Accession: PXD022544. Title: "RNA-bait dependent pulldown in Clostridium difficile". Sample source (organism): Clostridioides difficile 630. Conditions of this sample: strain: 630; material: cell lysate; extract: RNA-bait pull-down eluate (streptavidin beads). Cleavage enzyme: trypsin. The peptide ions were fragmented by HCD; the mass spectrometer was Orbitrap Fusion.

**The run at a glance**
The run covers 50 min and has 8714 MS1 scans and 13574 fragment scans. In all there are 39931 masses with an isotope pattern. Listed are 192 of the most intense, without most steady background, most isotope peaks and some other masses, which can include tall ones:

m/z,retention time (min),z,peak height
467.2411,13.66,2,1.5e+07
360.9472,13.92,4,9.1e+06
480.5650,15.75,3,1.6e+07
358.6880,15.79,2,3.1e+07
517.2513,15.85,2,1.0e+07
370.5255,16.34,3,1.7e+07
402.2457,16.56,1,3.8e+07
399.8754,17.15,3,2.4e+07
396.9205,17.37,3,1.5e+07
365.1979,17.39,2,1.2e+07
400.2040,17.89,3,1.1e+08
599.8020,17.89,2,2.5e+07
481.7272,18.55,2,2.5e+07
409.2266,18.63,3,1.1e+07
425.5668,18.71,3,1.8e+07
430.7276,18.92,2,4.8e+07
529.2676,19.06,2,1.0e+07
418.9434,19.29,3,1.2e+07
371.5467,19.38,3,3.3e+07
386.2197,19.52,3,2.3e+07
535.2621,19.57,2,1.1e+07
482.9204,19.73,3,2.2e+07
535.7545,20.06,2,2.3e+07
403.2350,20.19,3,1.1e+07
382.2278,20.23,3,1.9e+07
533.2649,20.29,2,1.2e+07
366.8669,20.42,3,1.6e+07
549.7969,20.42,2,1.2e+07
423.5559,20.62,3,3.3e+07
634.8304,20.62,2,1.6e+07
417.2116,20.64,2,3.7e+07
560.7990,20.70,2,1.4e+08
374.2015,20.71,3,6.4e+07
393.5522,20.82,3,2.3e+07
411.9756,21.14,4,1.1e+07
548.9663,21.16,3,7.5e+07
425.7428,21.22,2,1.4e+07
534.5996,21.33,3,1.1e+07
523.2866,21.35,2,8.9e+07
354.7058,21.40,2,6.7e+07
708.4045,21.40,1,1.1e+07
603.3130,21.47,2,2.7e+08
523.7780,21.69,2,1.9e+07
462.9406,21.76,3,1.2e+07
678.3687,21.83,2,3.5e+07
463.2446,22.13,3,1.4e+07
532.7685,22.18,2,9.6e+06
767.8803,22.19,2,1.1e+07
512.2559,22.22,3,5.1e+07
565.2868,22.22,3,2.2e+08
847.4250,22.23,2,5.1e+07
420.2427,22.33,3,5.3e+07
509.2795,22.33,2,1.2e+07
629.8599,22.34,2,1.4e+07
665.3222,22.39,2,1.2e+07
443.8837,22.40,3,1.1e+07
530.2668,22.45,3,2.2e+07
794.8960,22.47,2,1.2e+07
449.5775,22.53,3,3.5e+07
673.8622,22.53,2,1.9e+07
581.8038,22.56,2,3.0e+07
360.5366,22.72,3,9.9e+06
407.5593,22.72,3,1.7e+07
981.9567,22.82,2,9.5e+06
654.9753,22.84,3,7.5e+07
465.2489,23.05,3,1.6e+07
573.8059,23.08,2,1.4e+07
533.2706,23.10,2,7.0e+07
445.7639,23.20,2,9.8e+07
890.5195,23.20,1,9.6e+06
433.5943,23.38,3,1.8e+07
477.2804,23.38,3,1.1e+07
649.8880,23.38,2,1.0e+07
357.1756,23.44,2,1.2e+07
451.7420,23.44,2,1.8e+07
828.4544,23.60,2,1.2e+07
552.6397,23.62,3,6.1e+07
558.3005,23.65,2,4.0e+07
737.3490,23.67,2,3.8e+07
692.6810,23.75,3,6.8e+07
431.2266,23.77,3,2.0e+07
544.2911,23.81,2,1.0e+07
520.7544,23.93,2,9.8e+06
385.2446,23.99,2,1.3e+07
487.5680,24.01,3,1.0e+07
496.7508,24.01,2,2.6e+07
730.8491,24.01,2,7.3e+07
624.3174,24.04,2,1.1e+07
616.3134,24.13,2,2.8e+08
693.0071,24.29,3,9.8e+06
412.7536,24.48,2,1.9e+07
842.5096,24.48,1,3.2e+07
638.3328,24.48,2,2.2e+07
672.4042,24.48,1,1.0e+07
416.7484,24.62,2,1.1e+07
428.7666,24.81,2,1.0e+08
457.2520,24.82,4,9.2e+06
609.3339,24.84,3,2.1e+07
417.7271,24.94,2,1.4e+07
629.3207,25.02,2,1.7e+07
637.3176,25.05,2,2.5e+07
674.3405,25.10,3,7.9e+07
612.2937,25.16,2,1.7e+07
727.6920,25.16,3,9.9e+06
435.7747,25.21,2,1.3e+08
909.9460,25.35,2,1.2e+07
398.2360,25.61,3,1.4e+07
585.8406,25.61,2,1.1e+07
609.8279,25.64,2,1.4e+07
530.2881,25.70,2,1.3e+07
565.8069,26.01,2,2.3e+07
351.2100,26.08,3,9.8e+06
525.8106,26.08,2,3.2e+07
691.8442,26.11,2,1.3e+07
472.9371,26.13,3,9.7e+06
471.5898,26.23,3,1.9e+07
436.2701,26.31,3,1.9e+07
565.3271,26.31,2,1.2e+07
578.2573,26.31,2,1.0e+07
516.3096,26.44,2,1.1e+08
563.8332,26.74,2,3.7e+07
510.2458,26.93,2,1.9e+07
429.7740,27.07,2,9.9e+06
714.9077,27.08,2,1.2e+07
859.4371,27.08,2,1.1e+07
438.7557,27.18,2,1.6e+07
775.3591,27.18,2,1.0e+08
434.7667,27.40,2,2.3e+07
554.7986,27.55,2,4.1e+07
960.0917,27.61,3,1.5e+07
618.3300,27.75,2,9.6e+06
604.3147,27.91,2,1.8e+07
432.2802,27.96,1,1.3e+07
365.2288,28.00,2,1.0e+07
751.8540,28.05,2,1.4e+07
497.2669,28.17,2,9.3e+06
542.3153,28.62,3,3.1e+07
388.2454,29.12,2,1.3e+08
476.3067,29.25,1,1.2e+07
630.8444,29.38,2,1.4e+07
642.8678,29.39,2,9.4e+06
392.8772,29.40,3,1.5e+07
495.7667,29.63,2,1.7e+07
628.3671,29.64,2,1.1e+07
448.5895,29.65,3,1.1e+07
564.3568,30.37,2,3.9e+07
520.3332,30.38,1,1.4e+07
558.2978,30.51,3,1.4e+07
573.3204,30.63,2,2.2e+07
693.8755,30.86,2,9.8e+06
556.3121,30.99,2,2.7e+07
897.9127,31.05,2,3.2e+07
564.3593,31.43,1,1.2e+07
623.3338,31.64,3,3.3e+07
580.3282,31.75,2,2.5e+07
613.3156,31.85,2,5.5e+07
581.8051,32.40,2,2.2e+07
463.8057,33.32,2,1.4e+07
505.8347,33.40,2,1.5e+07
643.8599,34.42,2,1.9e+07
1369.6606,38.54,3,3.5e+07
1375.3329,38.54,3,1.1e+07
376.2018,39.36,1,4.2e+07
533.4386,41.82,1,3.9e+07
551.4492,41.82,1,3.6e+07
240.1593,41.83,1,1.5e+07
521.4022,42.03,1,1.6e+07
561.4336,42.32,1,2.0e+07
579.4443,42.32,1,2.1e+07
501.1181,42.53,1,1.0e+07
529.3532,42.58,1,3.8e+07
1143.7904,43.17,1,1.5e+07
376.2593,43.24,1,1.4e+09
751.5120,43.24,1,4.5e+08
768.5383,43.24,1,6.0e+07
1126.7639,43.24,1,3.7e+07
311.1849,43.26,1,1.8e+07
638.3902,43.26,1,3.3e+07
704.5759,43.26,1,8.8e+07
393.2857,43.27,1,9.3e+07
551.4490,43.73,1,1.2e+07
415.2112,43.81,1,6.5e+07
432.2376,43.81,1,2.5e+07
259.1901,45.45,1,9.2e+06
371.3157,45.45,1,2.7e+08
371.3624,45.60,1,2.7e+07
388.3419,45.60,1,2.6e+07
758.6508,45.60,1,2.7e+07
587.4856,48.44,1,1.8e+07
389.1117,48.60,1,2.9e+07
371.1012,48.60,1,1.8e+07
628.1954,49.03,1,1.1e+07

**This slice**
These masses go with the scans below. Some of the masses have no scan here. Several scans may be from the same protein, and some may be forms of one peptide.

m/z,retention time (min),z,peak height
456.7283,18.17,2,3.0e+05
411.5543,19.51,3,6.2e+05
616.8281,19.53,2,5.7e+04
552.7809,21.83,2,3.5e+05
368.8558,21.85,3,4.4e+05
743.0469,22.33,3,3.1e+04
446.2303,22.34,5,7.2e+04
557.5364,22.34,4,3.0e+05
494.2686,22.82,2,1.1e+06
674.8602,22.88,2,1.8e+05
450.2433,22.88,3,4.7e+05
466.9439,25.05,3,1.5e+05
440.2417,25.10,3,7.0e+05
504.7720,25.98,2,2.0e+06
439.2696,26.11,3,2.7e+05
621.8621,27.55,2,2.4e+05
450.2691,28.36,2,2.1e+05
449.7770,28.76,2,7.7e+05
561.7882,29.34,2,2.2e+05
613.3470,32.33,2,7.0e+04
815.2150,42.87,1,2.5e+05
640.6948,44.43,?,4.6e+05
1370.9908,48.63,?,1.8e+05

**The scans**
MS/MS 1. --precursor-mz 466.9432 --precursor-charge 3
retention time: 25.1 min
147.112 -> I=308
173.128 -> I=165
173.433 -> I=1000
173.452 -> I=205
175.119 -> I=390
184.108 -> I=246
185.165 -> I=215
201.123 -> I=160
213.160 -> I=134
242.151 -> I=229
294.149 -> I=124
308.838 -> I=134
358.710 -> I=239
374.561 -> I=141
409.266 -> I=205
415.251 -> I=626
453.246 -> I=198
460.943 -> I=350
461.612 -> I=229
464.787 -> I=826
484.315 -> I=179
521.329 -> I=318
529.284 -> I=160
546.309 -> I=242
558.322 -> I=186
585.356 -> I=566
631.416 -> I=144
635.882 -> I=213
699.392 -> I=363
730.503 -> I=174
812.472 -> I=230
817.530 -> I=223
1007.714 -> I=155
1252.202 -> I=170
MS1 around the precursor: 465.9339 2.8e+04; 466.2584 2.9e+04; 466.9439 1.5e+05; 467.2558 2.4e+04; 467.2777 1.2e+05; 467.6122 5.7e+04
Top hit: QTGAIVIGISQRR [0.99]
From: DNA integrity scanning protein DisA (disA, Q18CB2)
Matched peaks: 464.787 = y8(2+); 415.251 = y7(2+); 585.356 = y11(2+); 175.119 = y1; 699.392 = y6-NH3; 460.943 = precursor-H2O(3+); 521.329 = y9(2+); 546.309 = y4; 358.710 = y6(2+); 812.472 = y7-NH3; 242.151 = GAI internal; 185.165 = IV-CO internal; 635.882 = y12(2+); 453.246 = b5-H2O; 173.128 = IS-CO internal; 201.123 = IS internal; 529.284 = y4-NH3; 213.160 = IV internal

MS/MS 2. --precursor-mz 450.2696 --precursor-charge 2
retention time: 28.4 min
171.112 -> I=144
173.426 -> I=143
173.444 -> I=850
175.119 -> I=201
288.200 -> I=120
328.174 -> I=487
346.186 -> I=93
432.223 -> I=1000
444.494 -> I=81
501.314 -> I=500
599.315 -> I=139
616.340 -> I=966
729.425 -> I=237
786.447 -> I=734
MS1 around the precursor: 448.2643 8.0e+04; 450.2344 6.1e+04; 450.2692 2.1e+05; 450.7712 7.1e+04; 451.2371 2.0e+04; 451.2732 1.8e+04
Top hit: LGLN[+0.9840]NVLR [0.98]
From: DNA integrity scanning protein DisA (disA, Q18CB2)
Matched peaks: 616.340 = y5; 786.447 = y7; 501.314 = y4; 729.425 = y6; 175.119 = y1; 171.112 = b2; 599.315 = y5-NH3; 288.200 = y2

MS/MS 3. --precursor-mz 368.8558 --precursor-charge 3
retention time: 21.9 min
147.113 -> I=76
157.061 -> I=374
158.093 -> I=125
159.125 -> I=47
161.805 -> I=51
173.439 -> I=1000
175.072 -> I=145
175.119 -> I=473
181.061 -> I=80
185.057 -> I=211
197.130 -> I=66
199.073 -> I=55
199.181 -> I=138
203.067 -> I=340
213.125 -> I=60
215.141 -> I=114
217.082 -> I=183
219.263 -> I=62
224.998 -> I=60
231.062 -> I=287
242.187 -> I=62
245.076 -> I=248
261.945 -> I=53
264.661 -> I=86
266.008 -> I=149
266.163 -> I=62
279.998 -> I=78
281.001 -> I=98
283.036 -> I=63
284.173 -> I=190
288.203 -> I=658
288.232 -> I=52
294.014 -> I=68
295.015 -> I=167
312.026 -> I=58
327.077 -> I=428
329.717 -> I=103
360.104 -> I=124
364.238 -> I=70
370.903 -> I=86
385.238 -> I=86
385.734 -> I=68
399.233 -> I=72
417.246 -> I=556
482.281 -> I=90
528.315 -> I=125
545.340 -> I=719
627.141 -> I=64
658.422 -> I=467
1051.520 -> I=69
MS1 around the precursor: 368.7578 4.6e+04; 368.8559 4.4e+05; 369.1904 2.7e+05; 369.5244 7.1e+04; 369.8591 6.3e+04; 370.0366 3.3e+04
Top hit: SDDELKELR [0.99]
From: Radical SAM superfamily lipoprotein (CD630_22270, Q186B3)
Matched peaks: 545.340 = y4; 288.203 = y2; 417.246 = y3; 175.119 = y1; 658.422 = y5; 203.067 = b2; 231.062 = DD internal; 245.076 = DE internal; 185.057 = b2-H2O; 217.082 = DE-CO internal; 175.072 = a2; 158.093 = y1-NH3; 528.315 = y4-NH3; 360.104 = DDE internal; 329.717 = y5(2+); 264.661 = y4-NH3(2+); 399.233 = y3-H2O; 242.187 = LK internal

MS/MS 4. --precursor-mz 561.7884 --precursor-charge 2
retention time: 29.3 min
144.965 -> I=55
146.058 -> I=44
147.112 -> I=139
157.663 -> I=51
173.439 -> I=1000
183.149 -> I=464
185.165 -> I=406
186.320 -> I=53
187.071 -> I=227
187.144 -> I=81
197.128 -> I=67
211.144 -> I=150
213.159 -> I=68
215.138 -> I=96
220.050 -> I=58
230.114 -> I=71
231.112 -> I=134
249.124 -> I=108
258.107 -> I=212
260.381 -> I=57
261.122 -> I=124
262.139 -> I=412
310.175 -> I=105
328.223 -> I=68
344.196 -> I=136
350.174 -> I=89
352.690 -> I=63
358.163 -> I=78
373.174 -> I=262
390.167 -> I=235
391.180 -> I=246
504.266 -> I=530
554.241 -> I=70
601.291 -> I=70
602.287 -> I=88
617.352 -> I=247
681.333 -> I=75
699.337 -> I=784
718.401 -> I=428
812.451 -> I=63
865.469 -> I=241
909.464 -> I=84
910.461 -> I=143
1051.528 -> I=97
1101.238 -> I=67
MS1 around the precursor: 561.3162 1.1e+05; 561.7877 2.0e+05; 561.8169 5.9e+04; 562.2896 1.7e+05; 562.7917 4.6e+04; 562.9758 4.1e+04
Top hit: AGEFTILEDK [0.99]
From: Radical SAM superfamily lipoprotein (CD630_22270, Q186B3)
Matched peaks: 504.266 = y4; 718.401 = y6; 262.139 = y2; 373.174 = y3-H2O; 617.352 = y5; 391.180 = y3; 865.469 = y7; 258.107 = b3; 147.112 = y1; 1051.528 = y9; 358.163 = LED internal; 230.114 = a3; 601.291 = b6-H2O; 328.223 = TIL internal

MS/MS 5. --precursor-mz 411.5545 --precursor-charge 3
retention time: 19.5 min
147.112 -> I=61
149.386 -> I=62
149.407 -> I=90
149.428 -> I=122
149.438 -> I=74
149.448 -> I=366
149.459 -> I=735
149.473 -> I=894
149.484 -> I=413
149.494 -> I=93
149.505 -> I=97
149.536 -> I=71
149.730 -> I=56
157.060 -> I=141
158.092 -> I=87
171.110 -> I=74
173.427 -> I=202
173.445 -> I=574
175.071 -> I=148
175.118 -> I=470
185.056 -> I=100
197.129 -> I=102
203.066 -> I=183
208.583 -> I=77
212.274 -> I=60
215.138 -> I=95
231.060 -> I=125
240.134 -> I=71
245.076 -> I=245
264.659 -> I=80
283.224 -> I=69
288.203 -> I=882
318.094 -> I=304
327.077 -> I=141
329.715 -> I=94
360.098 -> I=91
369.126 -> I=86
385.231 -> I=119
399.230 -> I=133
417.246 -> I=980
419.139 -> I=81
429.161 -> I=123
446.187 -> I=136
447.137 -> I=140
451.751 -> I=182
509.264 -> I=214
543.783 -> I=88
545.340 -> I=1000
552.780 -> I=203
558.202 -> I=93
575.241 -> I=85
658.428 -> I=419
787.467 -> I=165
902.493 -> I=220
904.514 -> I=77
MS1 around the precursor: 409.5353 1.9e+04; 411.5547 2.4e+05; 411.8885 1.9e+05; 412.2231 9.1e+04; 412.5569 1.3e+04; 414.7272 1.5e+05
Relative to scan 3, the neutral mass is about 128.10 Da heavier. The peaks in common include that scan's y1, y2, y3, y4, y5 and y5(2+).
Top hit: KSDDELKELR [0.99]
From: Radical SAM superfamily lipoprotein (CD630_22270, Q186B3)
Matched peaks: 545.340 = y4; 417.246 = y3; 288.203 = y2; 175.118 = y1; 658.428 = y5; 318.094 = SDD internal; 245.076 = DE internal; 902.493 = y7; 509.264 = y8(2+); 552.780 = y9(2+); 203.066 = SD internal; 451.751 = y7(2+); 787.467 = y6; 175.071 = SD-CO internal; 447.137 = SDDE internal; 446.187 = b4; 231.060 = DD internal; 429.161 = b4-NH3; 385.231 = y6-H2O(2+); 185.056 = SD-H2O internal; 329.715 = y5(2+); 558.202 = b5-NH3; 158.092 = y1-NH3; 264.659 = y4-NH3(2+)

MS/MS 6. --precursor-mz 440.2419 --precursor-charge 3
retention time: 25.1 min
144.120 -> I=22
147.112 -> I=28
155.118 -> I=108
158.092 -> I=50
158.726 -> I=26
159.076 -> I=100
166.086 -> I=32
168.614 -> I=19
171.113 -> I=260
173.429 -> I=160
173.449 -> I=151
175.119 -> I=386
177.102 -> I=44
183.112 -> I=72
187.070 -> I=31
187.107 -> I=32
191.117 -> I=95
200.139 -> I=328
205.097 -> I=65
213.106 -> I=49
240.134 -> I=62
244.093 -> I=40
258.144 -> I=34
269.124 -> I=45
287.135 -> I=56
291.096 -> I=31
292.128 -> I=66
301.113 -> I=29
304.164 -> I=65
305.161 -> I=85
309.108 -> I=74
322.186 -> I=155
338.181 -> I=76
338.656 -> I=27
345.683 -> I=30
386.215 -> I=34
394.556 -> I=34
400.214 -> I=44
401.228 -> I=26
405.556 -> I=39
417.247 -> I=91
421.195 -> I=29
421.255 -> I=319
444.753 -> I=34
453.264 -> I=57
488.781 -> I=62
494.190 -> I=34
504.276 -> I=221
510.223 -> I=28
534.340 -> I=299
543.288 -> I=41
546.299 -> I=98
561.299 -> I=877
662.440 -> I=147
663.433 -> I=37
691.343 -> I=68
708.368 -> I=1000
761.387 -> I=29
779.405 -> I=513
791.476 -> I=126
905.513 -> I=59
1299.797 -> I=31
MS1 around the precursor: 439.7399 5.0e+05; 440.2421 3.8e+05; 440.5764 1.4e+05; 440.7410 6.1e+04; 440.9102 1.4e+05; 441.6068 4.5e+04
Top hit: NIDANEKIVFR [0.99]
From: Radical SAM superfamily lipoprotein (CD630_22270, Q186B3)
Matched peaks: 175.119 = y1; 200.139 = a2; 421.255 = y3; 534.340 = y4; 322.186 = y2; 662.440 = y5; 791.476 = y6; 546.299 = y9(2+); 305.161 = y2-NH3; 488.781 = y8(2+); 905.513 = y7; 453.264 = y7(2+); 158.092 = y1-NH3; 444.753 = y7-NH3(2+); 301.113 = DAN internal; 510.223 = b5-H2O
Likely also present: VAFGSIER/2 at m/z 439.74, with 171.113 = b2; 304.164 = y2; 417.247 = y3; 504.276 = y4; 561.299 = y5; 708.368 = y6; 779.405 = y7

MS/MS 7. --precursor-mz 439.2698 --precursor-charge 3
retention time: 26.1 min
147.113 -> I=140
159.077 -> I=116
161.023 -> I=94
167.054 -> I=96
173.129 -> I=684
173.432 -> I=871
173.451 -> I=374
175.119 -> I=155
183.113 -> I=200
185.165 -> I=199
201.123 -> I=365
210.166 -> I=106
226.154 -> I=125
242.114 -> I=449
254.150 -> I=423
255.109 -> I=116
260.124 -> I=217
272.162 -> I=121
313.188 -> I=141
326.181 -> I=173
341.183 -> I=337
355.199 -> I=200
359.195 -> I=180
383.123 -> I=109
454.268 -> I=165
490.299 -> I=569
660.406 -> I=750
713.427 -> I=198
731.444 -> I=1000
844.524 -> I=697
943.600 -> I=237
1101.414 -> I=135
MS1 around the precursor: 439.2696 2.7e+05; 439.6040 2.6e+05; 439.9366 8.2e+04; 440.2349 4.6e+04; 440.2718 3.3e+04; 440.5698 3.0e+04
Top hit: LSATVIAGLGGTKK [0.99]
From: Radical SAM superfamily lipoprotein (CD630_22270, Q186B3)
Matched peaks: 731.444 = y8; 660.406 = y7; 844.524 = y9; 173.129 = a2; 490.299 = y5; 242.114 = SAT-H2O internal; 254.150 = b3-H2O; 201.123 = b2; 943.600 = y10; 260.124 = SAT internal; 183.113 = b2-H2O; 355.199 = b4-H2O; 713.427 = b8; 359.195 = SATV internal; 454.268 = b5-H2O; 147.113 = y1; 272.162 = b3; 159.077 = SA internal

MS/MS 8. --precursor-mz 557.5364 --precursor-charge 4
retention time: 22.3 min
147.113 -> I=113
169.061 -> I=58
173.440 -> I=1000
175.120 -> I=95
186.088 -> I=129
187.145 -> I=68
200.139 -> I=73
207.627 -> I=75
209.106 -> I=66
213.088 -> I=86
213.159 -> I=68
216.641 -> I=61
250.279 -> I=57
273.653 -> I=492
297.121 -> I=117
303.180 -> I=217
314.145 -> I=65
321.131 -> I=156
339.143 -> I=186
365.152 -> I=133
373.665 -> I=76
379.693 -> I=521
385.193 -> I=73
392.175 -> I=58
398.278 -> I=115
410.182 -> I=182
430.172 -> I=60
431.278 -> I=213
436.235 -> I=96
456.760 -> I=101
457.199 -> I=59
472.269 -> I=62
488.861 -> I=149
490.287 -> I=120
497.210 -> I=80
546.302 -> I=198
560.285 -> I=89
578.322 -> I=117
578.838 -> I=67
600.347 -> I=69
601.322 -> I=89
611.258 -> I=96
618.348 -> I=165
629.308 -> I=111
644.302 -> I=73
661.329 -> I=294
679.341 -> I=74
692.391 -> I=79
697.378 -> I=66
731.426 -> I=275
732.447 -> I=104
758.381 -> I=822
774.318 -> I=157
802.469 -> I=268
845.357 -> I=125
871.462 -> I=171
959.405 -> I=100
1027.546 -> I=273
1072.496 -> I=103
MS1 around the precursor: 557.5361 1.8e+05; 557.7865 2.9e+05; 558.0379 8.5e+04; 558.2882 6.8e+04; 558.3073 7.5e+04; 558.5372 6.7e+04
Top hit: SNHASNYANLKGVLPDDKQR [0.99]
From: Radical SAM superfamily lipoprotein (CD630_22270, Q186B3)
Matched peaks: 758.381 = y6; 379.693 = y6(2+); 273.653 = y4(2+); 661.329 = y5; 1027.546 = y9; 303.180 = y2; 431.278 = y3; 546.302 = y4; 339.143 = b3; 410.182 = b4; 871.462 = y7; 774.318 = b7; 321.131 = b3-H2O; 186.088 = AN internal; 845.357 = b8; 578.322 = y10(2+); 297.121 = b6-H2O(2+); 398.278 = LKGV internal; 629.308 = b12(2+); 1072.496 = b10; 959.405 = b9; 436.235 = y7(2+); 611.258 = b6; 175.120 = y1; 213.088 = PD internal; 497.210 = b5; 207.627 = y3-NH3(2+); 644.302 = y5-NH3; 213.159 = VL internal; 209.106 = HA internal; 392.175 = b4-H2O

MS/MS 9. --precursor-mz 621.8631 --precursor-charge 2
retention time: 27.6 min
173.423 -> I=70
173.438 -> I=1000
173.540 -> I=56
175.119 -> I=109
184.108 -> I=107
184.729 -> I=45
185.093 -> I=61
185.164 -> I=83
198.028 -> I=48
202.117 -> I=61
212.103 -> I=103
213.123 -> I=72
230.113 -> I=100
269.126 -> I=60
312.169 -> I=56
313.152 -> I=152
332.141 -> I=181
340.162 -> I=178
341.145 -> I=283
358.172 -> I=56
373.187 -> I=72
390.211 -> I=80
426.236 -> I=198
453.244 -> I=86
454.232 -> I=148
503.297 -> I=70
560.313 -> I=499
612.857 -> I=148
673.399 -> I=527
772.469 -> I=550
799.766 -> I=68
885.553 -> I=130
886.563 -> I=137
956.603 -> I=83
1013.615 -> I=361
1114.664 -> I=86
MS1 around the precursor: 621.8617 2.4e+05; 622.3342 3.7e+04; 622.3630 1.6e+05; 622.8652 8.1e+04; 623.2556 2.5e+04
Top hit: QTGAIVIGISQR [0.99]
From: DNA integrity scanning protein DisA (disA, Q18CB2)
Matched peaks: 772.469 = y7; 673.399 = y6; 560.313 = y5; 1013.615 = y10; 341.145 = b4-NH3; 340.162 = b4-H2O; 454.232 = b5-NH3; 612.857 = precursor-H2O(2+); 886.563 = y8 isotope; 885.553 = y8; 175.119 = y1; 212.103 = b2-H2O; 230.113 = b2; 1114.664 = y11; 453.244 = b5-H2O; 956.603 = y9; 390.211 = y3; 373.187 = y3-NH3; 503.297 = y4; 202.117 = a2; 269.126 = b3-H2O; 358.172 = b4

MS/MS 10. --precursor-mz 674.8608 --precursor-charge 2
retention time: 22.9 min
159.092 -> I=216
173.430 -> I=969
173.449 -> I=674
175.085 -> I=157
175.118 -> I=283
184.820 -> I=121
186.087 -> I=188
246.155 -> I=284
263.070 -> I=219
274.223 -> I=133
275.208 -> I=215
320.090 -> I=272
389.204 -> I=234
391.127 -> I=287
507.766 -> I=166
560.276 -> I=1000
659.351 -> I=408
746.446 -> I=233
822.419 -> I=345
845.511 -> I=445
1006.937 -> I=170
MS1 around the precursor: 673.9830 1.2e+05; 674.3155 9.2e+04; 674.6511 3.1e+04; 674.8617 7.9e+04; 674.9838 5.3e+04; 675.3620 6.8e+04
Top hit: M[+15.9949]DGAIVLSGDVKK [0.99]
From: DNA integrity scanning protein DisA (disA, Q18CB2)
Matched peaks: 845.511 = y8; 391.127 = b4; 320.090 = b3; 746.446 = y7; 263.070 = b2; 275.208 = y2

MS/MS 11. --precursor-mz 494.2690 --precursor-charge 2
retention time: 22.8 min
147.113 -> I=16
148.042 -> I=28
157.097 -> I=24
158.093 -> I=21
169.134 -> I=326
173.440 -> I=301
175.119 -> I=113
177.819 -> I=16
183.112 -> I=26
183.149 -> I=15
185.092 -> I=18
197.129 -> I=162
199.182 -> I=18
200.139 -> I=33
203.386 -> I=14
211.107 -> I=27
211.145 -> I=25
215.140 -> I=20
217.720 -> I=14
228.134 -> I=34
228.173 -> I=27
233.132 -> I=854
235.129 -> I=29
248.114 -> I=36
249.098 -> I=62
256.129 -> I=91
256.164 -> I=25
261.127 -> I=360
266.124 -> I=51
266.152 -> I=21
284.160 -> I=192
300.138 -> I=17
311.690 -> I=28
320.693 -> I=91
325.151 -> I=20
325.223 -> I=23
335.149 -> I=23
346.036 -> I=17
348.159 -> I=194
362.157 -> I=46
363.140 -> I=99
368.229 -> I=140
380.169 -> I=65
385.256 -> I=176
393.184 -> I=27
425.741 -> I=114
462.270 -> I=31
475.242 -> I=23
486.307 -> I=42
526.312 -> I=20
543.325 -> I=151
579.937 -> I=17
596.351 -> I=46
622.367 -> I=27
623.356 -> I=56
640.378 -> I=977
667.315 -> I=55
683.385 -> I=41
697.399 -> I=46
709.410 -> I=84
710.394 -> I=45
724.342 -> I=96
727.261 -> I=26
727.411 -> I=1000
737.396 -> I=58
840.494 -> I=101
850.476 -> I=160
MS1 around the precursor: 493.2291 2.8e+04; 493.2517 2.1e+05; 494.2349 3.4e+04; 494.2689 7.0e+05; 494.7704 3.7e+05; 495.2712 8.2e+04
Top hit: M[+15.9949]ISPGTPLR [0.99]
From: DNA integrity scanning protein DisA (disA, Q18CB2)
Matched peaks: 727.411 = y7; 640.378 = y6; 233.132 = a2; 261.127 = b2; 348.159 = b3; 284.160 = b3-CH4SO; 385.256 = y3; 197.129 = b2-CH4SO; 543.325 = y5; 368.229 = y3-NH3; 175.119 = y1; 840.494 = y8; 320.693 = y6(2+); 256.129 = PGT internal; 623.356 = y6-NH3; 486.307 = y4; 462.270 = precursor-CH4SO(2+); 311.690 = y6-H2O(2+); 622.367 = y6-H2O; 211.145 = PL internal; 157.097 = SP-CO internal; 158.093 = y1-NH3; 185.092 = SP internal; 183.149 = PL-CO internal

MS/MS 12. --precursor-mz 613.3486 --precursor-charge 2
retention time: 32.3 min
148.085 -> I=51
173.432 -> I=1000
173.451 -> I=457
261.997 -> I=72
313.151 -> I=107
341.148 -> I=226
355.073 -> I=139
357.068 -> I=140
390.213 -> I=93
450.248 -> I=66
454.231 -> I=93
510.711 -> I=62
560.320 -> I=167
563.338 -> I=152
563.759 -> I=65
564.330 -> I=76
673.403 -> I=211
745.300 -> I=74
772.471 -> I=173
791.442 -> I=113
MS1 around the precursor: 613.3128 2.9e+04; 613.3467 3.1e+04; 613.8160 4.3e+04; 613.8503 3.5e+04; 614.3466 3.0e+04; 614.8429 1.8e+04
Relative to scan 9, this peptide measures about 17.03 Da lighter. The peaks in common include scan 9's y3, y5, y6 and y7. Moved by the same mass: scan 9's b4 to 341.148.
Top hit: [-17.0265]-QTGAIVIGISQR [0.90]
From: DNA integrity scanning protein DisA (disA, Q18CB2)
Matched peaks: 341.148 = b4; 673.403 = y6; 772.471 = y7; 560.320 = y5; 313.151 = a4; 454.231 = b5; 390.213 = y3

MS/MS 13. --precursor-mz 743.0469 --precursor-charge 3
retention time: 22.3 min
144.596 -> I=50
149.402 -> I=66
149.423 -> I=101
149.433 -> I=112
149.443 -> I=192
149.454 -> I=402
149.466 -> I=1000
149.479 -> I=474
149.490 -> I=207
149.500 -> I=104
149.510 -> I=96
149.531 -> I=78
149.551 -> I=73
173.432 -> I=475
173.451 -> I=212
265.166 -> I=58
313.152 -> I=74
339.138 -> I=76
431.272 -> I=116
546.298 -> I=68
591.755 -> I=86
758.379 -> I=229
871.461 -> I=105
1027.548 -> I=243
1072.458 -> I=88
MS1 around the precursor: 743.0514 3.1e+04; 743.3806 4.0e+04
The same neutral mass as scan 8, in a different charge state and at about the same time. Recurring here: that scan's b3, y3, y4, y6, y7 and y9.
Top hit: SNHASNYANLKGVLPDDKQR [0.90]
From: Radical SAM superfamily lipoprotein (CD630_22270, Q186B3)
Matched peaks: 1027.548 = y9; 758.379 = y6; 431.272 = y3; 871.461 = y7; 339.138 = b3; 546.298 = y4

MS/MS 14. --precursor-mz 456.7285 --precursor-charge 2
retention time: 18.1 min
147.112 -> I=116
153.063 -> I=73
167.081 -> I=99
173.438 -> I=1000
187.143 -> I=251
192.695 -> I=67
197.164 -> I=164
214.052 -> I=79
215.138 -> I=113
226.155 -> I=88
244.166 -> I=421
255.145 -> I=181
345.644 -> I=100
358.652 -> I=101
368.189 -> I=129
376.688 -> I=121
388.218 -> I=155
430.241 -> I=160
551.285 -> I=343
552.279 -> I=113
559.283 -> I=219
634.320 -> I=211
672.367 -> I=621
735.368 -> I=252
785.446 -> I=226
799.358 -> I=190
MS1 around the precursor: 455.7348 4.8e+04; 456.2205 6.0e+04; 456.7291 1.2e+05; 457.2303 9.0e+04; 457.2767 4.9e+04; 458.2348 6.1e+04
Top hit: ITM[+15.9949]YGSPK [0.99]
From: Radical SAM superfamily lipoprotein (CD630_22270, Q186B3)
Matched peaks: 244.166 = y2; 551.285 = y5; 735.368 = y7-CH4SO; 187.143 = a2; 634.320 = y6-CH4SO; 799.358 = y7; 388.218 = y4; 147.112 = y1; 215.138 = b2; 226.155 = y2-H2O

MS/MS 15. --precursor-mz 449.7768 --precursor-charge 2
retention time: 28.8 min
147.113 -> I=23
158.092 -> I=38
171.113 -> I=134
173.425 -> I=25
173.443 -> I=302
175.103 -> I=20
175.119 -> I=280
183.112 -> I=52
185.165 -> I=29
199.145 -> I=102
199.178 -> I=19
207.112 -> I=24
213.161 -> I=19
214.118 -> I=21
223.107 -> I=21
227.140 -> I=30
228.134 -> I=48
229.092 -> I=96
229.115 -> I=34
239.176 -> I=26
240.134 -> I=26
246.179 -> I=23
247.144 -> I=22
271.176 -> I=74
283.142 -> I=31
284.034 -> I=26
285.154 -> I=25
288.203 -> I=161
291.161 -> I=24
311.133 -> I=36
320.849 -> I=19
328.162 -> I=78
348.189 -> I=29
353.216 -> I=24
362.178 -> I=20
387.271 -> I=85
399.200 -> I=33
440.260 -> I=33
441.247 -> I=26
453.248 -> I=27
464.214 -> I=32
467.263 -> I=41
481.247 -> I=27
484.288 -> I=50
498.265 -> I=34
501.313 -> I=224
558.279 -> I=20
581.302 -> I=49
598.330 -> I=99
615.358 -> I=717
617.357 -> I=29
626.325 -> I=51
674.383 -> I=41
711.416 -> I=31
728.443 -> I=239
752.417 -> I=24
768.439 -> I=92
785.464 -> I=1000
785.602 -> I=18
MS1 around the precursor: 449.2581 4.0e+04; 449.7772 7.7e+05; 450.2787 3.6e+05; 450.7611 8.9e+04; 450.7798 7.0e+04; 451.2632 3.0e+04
Against scan 2, this peptide measures about 0.99 Da lighter. The peaks in common include scan 2's b2, y1, y2 and y4. Moved by the same mass: scan 2's y5 to 615.358, y6 to 728.443, y7 to 785.464.
Top hit: LGLNNVLR [0.99]
From: DNA integrity scanning protein DisA (disA, Q18CB2)
Matched peaks: 785.464 = y7; 615.358 = y5; 175.119 = y1; 728.443 = y6; 501.313 = y4; 288.203 = y2; 171.113 = b2; 598.330 = y5-NH3; 229.092 = NN internal; 768.439 = y7-NH3; 387.271 = y3; 328.162 = NNV internal; 271.176 = y2-NH3; 484.288 = y4-NH3; 228.134 = LN internal; 158.092 = y1-NH3; 399.200 = GLNN internal; 711.416 = y6-NH3; 185.165 = VL-CO internal; 441.247 = LNNV internal; 285.154 = GLN internal; 214.118 = NV internal; 213.161 = VL internal

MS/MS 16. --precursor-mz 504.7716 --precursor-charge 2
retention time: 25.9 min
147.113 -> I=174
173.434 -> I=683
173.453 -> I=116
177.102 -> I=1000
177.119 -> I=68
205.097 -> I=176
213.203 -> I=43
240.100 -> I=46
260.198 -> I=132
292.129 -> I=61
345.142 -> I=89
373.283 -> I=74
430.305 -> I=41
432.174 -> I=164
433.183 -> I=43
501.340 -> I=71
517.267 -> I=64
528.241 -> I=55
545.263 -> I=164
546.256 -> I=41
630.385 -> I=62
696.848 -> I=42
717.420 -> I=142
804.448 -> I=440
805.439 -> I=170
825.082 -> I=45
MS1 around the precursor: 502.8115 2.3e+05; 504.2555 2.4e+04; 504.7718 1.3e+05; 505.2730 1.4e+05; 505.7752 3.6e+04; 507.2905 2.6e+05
Top hit: GFSSEQLIK [0.99]
From: Radical SAM superfamily lipoprotein (CD630_22270, Q186B3)
Matched peaks: 177.102 = a2; 804.448 = y7; 205.097 = b2; 147.113 = y1; 432.174 = SSEQ internal; 717.420 = y6; 260.198 = y2; 345.142 = SEQ internal; 373.283 = y3; 501.340 = y4; 630.385 = y5; 292.129 = b3

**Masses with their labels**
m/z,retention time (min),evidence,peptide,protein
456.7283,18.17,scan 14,ITM[+15.9949]YGSPK,Radical SAM superfamily lipoprotein (Q186B3)
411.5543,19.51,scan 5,KSDDELKELR,Radical SAM superfamily lipoprotein (Q186B3)
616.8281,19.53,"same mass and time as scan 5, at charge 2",KSDDELKELR,Radical SAM superfamily lipoprotein (Q186B3)
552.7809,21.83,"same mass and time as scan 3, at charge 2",SDDELKELR,Radical SAM superfamily lipoprotein (Q186B3)
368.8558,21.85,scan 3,SDDELKELR,Radical SAM superfamily lipoprotein (Q186B3)
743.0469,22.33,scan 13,SNHASNYANLKGVLPDDKQR,Radical SAM superfamily lipoprotein (Q186B3)
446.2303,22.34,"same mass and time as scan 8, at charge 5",SNHASNYANLKGVLPDDKQR,Radical SAM superfamily lipoprotein (Q186B3)
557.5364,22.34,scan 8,SNHASNYANLKGVLPDDKQR,Radical SAM superfamily lipoprotein (Q186B3)
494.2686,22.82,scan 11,M[+15.9949]ISPGTPLR,disA
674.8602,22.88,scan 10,M[+15.9949]DGAIVLSGDVKK,disA
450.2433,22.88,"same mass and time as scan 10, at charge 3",M[+15.9949]DGAIVLSGDVKK,disA
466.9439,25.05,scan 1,QTGAIVIGISQRR,disA
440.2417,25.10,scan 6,NIDANEKIVFR,Radical SAM superfamily lipoprotein (Q186B3)
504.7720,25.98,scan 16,GFSSEQLIK,Radical SAM superfamily lipoprotein (Q186B3)
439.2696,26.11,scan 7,LSATVIAGLGGTKK,Radical SAM superfamily lipoprotein (Q186B3)
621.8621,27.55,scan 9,QTGAIVIGISQR,disA
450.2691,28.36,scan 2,LGLN[+0.9840]NVLR,disA
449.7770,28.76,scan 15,LGLNNVLR,disA
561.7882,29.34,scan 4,AGEFTILEDK,Radical SAM superfamily lipoprotein (Q186B3)
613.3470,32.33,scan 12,[-17.0265]-QTGAIVIGISQR,disA
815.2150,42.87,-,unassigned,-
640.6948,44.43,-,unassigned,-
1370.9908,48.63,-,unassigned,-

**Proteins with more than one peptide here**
- Scans 1, 2, 9, 10, 11, 12 and 15: 5 peptides of DNA integrity scanning protein DisA (disA, Q18CB2). These scans cover residues 16-32, 72-84 and 116-128 of its 356 residues.
- Scans 3, 4, 5, 6, 7, 8, 13, 14 and 16: 8 peptides of Radical SAM superfamily lipoprotein (CD630_22270, Q186B3). These scans cover residues 94-101, 106-115, 140-148, 160-173, 212-221 and 233-263 of its 285 residues.